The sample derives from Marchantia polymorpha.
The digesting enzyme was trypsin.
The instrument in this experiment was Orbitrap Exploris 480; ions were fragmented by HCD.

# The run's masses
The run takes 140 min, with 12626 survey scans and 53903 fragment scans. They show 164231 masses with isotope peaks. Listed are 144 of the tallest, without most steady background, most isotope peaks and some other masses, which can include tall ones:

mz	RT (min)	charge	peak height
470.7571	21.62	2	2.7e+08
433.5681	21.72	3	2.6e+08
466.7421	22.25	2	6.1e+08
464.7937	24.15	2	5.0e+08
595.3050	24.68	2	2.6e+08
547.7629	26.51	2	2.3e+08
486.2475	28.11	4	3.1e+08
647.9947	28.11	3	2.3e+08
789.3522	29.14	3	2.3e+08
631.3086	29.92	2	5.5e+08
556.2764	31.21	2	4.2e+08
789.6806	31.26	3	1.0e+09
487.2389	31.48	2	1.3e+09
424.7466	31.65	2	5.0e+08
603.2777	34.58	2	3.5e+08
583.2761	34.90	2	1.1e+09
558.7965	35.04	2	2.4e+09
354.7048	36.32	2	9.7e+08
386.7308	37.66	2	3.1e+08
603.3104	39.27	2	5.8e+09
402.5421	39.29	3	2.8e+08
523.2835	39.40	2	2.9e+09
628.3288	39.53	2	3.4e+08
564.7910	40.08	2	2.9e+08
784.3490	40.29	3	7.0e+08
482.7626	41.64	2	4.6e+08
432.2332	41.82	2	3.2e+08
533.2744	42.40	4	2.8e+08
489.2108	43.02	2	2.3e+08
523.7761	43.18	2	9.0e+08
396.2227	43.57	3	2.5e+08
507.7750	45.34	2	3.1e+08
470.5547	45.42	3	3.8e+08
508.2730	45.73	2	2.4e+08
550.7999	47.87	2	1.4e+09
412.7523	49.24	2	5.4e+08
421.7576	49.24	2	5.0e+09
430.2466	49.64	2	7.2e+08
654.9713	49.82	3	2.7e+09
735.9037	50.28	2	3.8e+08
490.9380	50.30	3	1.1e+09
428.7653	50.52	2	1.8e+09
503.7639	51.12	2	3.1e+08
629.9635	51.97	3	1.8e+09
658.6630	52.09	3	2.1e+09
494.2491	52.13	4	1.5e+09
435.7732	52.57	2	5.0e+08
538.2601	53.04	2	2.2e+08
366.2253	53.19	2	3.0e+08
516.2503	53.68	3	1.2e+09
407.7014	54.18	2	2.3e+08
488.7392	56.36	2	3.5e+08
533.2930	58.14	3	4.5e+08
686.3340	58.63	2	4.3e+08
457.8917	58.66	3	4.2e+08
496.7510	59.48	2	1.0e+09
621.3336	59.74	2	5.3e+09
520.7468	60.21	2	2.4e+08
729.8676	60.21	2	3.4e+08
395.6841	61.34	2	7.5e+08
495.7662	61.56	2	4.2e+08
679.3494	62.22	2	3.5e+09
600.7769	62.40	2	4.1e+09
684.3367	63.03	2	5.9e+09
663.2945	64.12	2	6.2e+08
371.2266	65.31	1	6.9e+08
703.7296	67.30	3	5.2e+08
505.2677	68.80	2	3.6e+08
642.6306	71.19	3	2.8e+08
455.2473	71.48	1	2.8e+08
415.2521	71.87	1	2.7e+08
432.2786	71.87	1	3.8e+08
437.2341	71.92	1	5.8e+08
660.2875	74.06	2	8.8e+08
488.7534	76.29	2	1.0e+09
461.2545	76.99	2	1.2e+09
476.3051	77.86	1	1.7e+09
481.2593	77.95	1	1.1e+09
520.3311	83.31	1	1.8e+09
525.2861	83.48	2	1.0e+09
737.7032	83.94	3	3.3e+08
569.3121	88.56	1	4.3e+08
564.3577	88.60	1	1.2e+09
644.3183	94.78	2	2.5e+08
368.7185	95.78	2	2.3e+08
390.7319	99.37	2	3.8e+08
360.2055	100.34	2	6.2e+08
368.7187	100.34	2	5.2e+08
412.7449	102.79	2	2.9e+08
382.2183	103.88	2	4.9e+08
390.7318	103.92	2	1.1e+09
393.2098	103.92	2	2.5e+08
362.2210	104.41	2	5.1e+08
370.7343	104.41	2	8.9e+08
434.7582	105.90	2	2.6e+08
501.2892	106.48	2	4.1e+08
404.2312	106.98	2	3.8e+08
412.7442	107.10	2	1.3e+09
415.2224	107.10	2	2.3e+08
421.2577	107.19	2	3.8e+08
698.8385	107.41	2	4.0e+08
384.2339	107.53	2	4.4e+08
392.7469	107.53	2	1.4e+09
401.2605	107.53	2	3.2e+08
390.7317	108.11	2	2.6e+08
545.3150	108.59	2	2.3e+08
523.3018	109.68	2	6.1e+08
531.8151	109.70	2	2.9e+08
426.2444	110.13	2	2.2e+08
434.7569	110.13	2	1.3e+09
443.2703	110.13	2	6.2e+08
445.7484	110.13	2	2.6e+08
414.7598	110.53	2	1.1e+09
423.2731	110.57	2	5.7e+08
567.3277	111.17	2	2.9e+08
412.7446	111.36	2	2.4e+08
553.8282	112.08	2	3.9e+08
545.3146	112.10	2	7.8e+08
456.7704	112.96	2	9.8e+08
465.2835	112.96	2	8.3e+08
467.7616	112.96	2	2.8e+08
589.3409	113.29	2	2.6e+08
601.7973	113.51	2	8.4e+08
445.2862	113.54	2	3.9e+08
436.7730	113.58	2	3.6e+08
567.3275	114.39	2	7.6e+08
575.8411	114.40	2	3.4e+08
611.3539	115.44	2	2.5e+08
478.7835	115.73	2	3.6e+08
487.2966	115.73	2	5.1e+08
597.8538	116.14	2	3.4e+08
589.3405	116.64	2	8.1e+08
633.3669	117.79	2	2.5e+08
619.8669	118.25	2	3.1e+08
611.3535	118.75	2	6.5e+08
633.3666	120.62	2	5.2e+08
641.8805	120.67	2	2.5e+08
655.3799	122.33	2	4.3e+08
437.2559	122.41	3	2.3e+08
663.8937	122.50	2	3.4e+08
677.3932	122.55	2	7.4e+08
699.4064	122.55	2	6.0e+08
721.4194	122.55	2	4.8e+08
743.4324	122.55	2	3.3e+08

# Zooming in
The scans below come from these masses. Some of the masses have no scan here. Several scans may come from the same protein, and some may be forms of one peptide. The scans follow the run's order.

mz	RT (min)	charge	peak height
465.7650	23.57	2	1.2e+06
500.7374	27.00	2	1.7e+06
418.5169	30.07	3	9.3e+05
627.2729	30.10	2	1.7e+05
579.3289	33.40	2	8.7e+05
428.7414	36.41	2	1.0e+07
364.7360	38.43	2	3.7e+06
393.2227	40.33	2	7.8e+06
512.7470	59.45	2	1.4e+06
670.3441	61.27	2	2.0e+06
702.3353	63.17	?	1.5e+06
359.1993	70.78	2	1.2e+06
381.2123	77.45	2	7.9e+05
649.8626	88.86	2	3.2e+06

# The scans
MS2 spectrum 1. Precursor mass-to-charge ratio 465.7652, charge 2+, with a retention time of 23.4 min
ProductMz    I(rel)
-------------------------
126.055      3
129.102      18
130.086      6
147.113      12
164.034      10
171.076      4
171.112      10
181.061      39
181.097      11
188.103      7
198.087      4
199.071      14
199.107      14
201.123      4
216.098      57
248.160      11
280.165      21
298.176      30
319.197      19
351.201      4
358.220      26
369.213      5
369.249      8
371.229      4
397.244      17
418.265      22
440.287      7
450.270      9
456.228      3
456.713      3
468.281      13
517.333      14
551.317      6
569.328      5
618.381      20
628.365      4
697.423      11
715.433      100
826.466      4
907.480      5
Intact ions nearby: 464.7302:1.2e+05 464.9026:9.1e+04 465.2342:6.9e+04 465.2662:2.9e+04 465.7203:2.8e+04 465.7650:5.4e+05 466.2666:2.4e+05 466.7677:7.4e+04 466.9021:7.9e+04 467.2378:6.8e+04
Suggested sequence: SQPTVVATK, very high
Source protein: Dihydrolipoamide acetyltransferase component of pyruvate dehydrogenase complex (AXG93_2190s1000, A0A176WGC8)
Fragment assignments: y1-H2O 129.10, y1-NH3 130.09, y1 147.11, int VA 171.11, int PT-H2O 181.10, a2 188.10, b2-H2O 198.09, b2-NH3 199.07, int PT 199.11, y4-NH3++ 201.12, b2 216.10, y2 248.16, int PTV-H2O 280.17, int PTV 298.18, y3 319.20, y7++ 358.22, int TVVA 371.23, int PTVV 397.24, y4 418.27, int PTVVA 468.28, y5 517.33, int PTVVAT 569.33, y6 618.38, y7-H2O 697.42, y7 715.43, y8-NH3 826.47

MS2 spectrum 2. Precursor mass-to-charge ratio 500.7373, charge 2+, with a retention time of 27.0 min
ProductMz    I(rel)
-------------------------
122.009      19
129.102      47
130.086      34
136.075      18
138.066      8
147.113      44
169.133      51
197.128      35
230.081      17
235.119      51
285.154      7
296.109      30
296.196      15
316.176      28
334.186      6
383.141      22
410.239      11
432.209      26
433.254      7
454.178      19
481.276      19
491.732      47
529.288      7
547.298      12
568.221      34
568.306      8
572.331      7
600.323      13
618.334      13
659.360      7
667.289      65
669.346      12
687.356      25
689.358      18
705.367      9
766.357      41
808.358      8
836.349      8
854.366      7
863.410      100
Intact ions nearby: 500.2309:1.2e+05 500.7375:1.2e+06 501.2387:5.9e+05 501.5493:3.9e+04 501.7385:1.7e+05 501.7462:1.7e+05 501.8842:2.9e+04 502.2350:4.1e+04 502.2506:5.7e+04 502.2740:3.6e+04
Suggested sequence: HPVVNASC[Methylthio]K, very high
Source protein: Dihydrolipoamide acetyltransferase component of pyruvate dehydrogenase complex (AXG93_2190s1000, A0A176WGC8)
Fragment assignments: y1-H2O 129.10, y1-NH3 130.09, y1 147.11, int PV-CO 169.13, int PV 197.13, b2 235.12, int VNA 285.15, y2 296.11, int PVV 296.20, b3-H2O 316.18, b3 334.19, y3 383.14, int PVVN 410.24, y8++ 432.21, b4 433.25, y4 454.18, int PVVNA 481.28, p-H2O++ 491.73, b5-H2O 529.29, b5 547.30, y5 568.22, int PVVNAS 568.31, b6-H2O 600.32, b6 618.33, y6 667.29, b7-H2O 687.36, b7 705.37, y7 766.36, b8-H2O 836.35, b8 854.37, y8 863.41

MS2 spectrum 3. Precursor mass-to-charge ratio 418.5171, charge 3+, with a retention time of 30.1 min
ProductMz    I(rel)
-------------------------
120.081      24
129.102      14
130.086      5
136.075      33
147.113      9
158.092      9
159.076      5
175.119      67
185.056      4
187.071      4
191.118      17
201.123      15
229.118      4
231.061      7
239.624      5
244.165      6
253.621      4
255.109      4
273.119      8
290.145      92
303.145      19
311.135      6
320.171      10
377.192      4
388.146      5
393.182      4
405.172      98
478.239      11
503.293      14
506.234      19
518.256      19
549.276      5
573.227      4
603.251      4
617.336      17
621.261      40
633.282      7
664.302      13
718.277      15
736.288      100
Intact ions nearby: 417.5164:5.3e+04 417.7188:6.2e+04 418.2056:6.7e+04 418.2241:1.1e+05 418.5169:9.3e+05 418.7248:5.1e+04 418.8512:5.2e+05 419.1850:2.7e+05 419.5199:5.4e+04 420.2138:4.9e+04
Suggested sequence: YRGEDDLDDR, very high
Source protein: Protein SPT2 homolog (AXG93_93s1130, A0A176WT25)
Fragment assignments: imm. Y 136.08, y1-NH3 158.09, int GE-CO 159.08, y1 175.12, int GE 187.07, int DL-CO 201.12, int DL 229.12, int DD 231.06, b4++ 253.62, y2-NH3 273.12, y2 290.15, b2-NH3 303.15, b5++ 311.14, b2 320.17, b3 377.19, y3-NH3 388.15, y3 405.17, a4 478.24, b4 506.23, y4 518.26, b5-H2O 603.25, b5 621.26, y5 633.28, b6-H2O 718.28, b6 736.29

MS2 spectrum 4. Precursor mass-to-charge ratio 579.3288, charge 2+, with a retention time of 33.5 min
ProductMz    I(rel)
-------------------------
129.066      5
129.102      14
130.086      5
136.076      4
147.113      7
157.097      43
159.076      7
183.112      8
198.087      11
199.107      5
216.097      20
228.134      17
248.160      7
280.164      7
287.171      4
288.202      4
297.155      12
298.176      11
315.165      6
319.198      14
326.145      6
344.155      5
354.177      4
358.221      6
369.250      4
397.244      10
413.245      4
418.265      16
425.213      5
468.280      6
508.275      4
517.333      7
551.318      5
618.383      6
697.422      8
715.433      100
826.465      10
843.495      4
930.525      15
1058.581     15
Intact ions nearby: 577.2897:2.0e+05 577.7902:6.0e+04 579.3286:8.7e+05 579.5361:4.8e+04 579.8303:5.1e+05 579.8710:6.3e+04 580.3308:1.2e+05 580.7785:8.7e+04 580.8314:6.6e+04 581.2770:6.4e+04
Compared with scan 1, the neutral mass is about 227.13 Da heavier. Shared peaks include that scan's y1, y2, y3, y4, y5, y6, y7 and y7++.
Suggested sequence: VGASQPTVVATK, very high
Source protein: Dihydrolipoamide acetyltransferase component of pyruvate dehydrogenase complex (AXG93_2190s1000, A0A176WGC8)
Fragment assignments: int GA 129.07, a2 129.10, y1-NH3 130.09, y1 147.11, b2 157.10, int AS 159.08, int SQ-H2O 198.09, int PT 199.11, int SQ 216.10, b3 228.13, y2 248.16, int PTV-H2O 280.16, a4 287.17, b4-H2O 297.16, int PTV 298.18, b4 315.17, y3 319.20, int GASQ 344.16, y7++ 358.22, int PTVV 397.24, y8-H2O++ 413.25, y4 418.27, b5-H2O 425.21, int PTVVA 468.28, y5 517.33, y6 618.38, y7-H2O 697.42, y7 715.43, y8-NH3 826.47, y8 843.50, y9 930.53, y11 1058.58

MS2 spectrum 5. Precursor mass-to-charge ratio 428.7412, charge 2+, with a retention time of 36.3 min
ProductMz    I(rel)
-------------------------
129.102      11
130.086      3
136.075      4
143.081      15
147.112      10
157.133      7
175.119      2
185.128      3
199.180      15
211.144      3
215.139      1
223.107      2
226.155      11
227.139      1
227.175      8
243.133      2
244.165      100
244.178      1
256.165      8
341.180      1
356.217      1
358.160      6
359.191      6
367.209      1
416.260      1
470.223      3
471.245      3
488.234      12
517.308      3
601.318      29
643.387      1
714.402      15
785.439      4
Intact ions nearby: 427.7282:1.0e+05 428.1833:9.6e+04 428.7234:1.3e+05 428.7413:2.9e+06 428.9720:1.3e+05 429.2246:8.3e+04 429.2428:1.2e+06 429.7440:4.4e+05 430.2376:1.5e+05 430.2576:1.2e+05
Suggested sequence: AAIIEDPK, very high
Source protein: Dihydrolipoamide acetyltransferase component of pyruvate dehydrogenase complex (AXG93_2190s1000, A0A176WGC8)
Fragment assignments: y1-H2O 129.10, y1-NH3 130.09, b2 143.08, y1 147.11, int AI-CO 157.13, int AI 185.13, int II-CO 199.18, int IE-CO 215.14, y2-H2O 226.16, y2-NH3 227.14, int II 227.18, int IE 243.13, y2 244.17, b3 256.17, y3-H2O 341.18, int IIE 356.22, int IED 358.16, y3 359.19, y4-H2O 470.22, int IIED 471.25, y4 488.23, y5 601.32, y6 714.40, y7 785.44

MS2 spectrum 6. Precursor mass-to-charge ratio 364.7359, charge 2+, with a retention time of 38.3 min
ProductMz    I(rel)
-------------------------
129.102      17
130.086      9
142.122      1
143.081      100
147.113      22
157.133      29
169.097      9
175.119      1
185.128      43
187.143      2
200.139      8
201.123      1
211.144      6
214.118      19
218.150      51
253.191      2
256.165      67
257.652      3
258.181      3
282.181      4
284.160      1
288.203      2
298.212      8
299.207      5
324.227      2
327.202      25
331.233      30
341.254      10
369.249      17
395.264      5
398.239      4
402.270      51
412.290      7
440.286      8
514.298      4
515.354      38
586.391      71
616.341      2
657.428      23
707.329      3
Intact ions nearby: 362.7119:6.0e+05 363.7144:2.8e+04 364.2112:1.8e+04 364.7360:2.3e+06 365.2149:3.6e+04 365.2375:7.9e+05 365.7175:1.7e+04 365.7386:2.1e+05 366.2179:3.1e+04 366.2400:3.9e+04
Suggested sequence: AAALALAK, very high
Source protein: Dihydrolipoamide acetyltransferase component of pyruvate dehydrogenase complex (AXG93_2190s1000, A0A176WGC8)
Fragment assignments: y1-H2O 129.10, y1-NH3 130.09, b2 143.08, y1 147.11, int AL-CO 157.13, int AL 185.13, y2-H2O 200.14, y2-NH3 201.12, b3 214.12, y2 218.15, int AAL 256.17, y5++ 258.18, int LAL 298.21, a4 299.21, b4 327.20, y3 331.23, int ALAL 369.25, b5 398.24, y4 402.27, y5 515.35, y6 586.39, y7 657.43

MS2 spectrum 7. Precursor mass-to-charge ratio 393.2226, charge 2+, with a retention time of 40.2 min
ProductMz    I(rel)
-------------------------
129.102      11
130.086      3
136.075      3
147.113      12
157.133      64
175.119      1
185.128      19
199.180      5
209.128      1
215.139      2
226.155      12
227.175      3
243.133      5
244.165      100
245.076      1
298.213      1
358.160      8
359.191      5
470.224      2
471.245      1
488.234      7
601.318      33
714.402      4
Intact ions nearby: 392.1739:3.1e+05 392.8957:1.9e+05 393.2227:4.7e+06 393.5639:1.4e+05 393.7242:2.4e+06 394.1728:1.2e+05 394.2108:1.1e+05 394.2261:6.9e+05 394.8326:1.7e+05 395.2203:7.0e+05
Relative to scan 5, this peptide measures about 71.04 Da lighter. The peaks in common include that scan's y1, y2, y3, y4, y5 and y6. Shifted by that mass: scan 5's b3 to 185.13 (b2 here).
Suggested sequence: AIIEDPK, moderate; or ALLEDPK, very low
Source protein: Dihydrolipoamide acetyltransferase component of pyruvate dehydrogenase complex (AXG93_2190s1000, A0A176WGC8)
Fragment assignments (best match): y1-H2O 129.10, y1-NH3 130.09, y1 147.11, a2 157.13, b2 185.13, int II-CO 199.18, int IE-CO 215.14, y2-H2O 226.16, int II 227.18, int IE 243.13, y2 244.17, int ED 245.08, b3 298.21, int IED 358.16, y3 359.19, y4-H2O 470.22, int IIED 471.25, y4 488.23, y5 601.32, y6 714.40

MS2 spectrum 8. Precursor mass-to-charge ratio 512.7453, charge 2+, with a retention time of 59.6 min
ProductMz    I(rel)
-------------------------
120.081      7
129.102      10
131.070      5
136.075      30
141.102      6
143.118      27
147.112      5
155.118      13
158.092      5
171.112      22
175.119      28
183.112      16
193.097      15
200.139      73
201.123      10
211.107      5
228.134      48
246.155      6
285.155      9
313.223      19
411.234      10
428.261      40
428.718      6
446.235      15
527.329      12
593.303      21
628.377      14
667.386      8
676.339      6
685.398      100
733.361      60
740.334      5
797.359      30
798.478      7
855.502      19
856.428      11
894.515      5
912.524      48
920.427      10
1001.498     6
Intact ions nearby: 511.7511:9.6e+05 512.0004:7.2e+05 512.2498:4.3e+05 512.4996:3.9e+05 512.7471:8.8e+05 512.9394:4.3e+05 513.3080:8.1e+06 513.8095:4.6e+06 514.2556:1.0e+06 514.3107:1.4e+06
Suggested sequence: NLGM[Oxidation]FGVDR, very high
Source protein: Dihydrolipoamide acetyltransferase component of pyruvate dehydrogenase complex (AXG93_2190s1000, A0A176WGC8)
Fragment assignments: imm. F 120.08, y1-NH3 158.09, y1 175.12, a2 200.14, b2-NH3 211.11, b2 228.13, b3 285.16, y4 446.24, y5 593.30, y6-CH4SO 676.34, y7-CH4SO 733.36, y6 740.33, y7 797.36

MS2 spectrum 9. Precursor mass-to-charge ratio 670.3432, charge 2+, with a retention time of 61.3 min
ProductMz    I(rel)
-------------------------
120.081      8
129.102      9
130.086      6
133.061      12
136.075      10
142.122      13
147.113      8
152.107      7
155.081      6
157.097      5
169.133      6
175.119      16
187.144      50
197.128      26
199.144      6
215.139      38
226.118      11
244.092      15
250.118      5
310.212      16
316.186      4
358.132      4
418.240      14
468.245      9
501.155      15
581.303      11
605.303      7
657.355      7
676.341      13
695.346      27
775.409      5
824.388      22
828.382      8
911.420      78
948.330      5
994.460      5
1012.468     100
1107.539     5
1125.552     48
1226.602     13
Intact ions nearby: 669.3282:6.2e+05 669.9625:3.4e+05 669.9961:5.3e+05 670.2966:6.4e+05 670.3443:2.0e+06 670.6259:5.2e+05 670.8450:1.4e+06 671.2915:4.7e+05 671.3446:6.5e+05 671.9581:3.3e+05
Suggested sequence: LTLTSENYGSVR, very high
Source protein: AB hydrolase-1 domain-containing protein (AXG93_939s1410, A0A176VMU5)
Fragment assignments: imm. Y 136.08, y1 175.12, a2 187.14, b2-H2O 197.13, b2 215.14, int EN 244.09, b3-H2O 310.21, int TLT 316.19, y4 418.24, y5 581.30, y6 695.35, y7 824.39, y8 911.42, y9-H2O 994.46, y9 1012.47, y10-H2O 1107.54, y10 1125.55, y11 1226.60

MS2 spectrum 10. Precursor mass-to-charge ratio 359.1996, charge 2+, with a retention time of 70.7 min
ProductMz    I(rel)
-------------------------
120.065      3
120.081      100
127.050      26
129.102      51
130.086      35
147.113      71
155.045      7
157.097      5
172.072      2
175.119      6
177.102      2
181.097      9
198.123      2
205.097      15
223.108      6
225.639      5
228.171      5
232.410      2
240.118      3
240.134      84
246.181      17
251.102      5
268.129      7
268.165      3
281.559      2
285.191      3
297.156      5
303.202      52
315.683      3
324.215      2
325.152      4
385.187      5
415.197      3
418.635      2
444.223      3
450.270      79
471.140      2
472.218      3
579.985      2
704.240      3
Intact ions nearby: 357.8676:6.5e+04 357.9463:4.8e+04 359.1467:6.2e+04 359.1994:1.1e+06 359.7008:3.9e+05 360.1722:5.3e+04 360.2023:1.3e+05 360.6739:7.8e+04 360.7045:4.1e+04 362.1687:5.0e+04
Suggested sequence: D[Dehydrated]GLFGVK, high
Source protein: Dihydrolipoamide acetyltransferase component of pyruvate dehydrogenase complex (AXG93_2190s1000, A0A176WGC8)
Fragment assignments: imm. F 120.08, a2 127.05, y1-H2O 129.10, y1-NH3 130.09, y1 147.11, b2 155.05, int GV 157.10, int FG-CO 177.10, int FG 205.10, y4++ 225.64, y2-H2O 228.17, a3 240.13, y2 246.18, b3 268.13, y3-H2O 285.19, y3 303.20, b4 415.20, a5 444.22, y4 450.27, b5 472.22

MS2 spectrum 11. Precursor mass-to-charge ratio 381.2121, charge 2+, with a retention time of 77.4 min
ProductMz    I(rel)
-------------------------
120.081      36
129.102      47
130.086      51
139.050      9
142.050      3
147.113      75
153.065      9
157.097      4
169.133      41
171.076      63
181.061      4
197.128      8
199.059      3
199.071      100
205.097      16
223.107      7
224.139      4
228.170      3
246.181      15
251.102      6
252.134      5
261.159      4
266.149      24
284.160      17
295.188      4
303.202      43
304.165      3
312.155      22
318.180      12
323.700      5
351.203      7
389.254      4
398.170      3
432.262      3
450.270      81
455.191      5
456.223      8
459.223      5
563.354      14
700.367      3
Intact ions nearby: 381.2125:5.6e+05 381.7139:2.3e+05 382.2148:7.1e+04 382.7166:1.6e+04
Compared with scan 10, this peptide measures about 44.03 Da heavier. Recurring here: scan 10's y1, y2, y3 and y4. Moved by the same mass: scan 10's b2 to 199.07, b3 to 312.16, b4 to 459.22.
Suggested sequence: [Delta:H(2)C(2)]-DGLFGVK, high
Source protein: Dihydrolipoamide acetyltransferase component of pyruvate dehydrogenase complex (AXG93_2190s1000, A0A176WGC8)
Fragment assignments: imm. F 120.08, y1-H2O 129.10, y1-NH3 130.09, b1 142.05, y1 147.11, int GV 157.10, a2 171.08, b2-H2O 181.06, b2 199.07, int FG 205.10, y2-H2O 228.17, y2 246.18, int LF 261.16, a3 284.16, y3 303.20, int FGV 304.17, b3 312.16, int GLF 318.18, y4-H2O 432.26, y4 450.27, b4 459.22, y5 563.35

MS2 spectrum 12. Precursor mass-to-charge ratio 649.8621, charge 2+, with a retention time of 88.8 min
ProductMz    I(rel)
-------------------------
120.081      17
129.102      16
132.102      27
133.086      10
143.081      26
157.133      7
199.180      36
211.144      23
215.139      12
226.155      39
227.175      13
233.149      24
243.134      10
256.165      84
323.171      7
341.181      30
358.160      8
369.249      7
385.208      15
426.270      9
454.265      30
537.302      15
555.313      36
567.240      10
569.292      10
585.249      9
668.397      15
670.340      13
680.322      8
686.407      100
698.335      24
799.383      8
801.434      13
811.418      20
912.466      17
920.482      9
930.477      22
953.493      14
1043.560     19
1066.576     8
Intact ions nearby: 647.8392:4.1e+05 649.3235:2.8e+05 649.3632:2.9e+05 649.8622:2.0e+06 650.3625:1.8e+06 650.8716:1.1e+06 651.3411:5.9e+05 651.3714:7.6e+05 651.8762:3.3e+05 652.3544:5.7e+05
Relative to scan 5, this peptide measures about 442.24 Da heavier. Shared peaks include that scan's b2 and b3. Shifted by that mass: that scan's y2 to 686.41 (y6 here), y3 to 801.43 (y7 here), y4 to 930.48 (y8 here), y5 to 1043.56 (y9 here).
Suggested sequence: AAIIEDPKDLTL, very high
Source protein: Dihydrolipoamide acetyltransferase component of pyruvate dehydrogenase complex (AXG93_2190s1000, A0A176WGC8)
Fragment assignments: y1 132.10, b2 143.08, int II-CO 199.18, y2-H2O 215.14, int PK 226.16, int II 227.18, y2 233.15, int IE 243.13, b3 256.17, int DPK 341.18, int IED 358.16, b4 369.25, int PKDL 454.27, int PKDLT 555.31, y6-H2O 668.40, y6 686.41, y7 801.43, y8-H2O 912.47, y8 930.48, b9 953.49, y9 1043.56, b10 1066.58

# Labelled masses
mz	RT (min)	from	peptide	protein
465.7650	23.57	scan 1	SQPTVVATK	Dihydrolipoamide acetyltransferase component of pyruvate dehydrogenase complex (A0A176WGC8)
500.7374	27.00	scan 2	HPVVNASC[Methylthio]K	Dihydrolipoamide acetyltransferase component of pyruvate dehydrogenase complex (A0A176WGC8)
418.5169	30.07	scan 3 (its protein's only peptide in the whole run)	YRGEDDLDDR	Protein SPT2 homolog (A0A176WT25) (rests on one peptide)
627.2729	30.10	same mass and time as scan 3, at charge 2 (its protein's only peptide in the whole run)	YRGEDDLDDR	Protein SPT2 homolog (A0A176WT25) (rests on one peptide)
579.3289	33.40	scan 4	VGASQPTVVATK	Dihydrolipoamide acetyltransferase component of pyruvate dehydrogenase complex (A0A176WGC8)
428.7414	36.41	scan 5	AAIIEDPK	Dihydrolipoamide acetyltransferase component of pyruvate dehydrogenase complex (A0A176WGC8)
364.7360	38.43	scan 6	AAALALAK	Dihydrolipoamide acetyltransferase component of pyruvate dehydrogenase complex (A0A176WGC8)
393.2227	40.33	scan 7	AIIEDPK (I or L uncertain)	Dihydrolipoamide acetyltransferase component of pyruvate dehydrogenase complex (A0A176WGC8)
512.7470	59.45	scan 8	NLGM[Oxidation]FGVDR	Dihydrolipoamide acetyltransferase component of pyruvate dehydrogenase complex (A0A176WGC8)
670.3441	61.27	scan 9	LTLTSENYGSVR	AB hydrolase-1 domain-containing protein (A0A176VMU5)
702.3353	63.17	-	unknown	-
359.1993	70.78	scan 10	D[Dehydrated]GLFGVK	Dihydrolipoamide acetyltransferase component of pyruvate dehydrogenase complex (A0A176WGC8)
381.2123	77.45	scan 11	[Delta:H(2)C(2)]-DGLFGVK	Dihydrolipoamide acetyltransferase component of pyruvate dehydrogenase complex (A0A176WGC8)
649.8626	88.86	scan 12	AAIIEDPKDLTL	Dihydrolipoamide acetyltransferase component of pyruvate dehydrogenase complex (A0A176WGC8)

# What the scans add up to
- Scans 1, 2, 4, 5, 6, 7, 8, 10, 11 and 12: 9 peptides of Dihydrolipoamide acetyltransferase component of pyruvate dehydrogenase complex (AXG93_2190s1000, A0A176WGC8). These scans cover residues 350-366, 435-443, 458-476 and 503-514 of its 514 residues.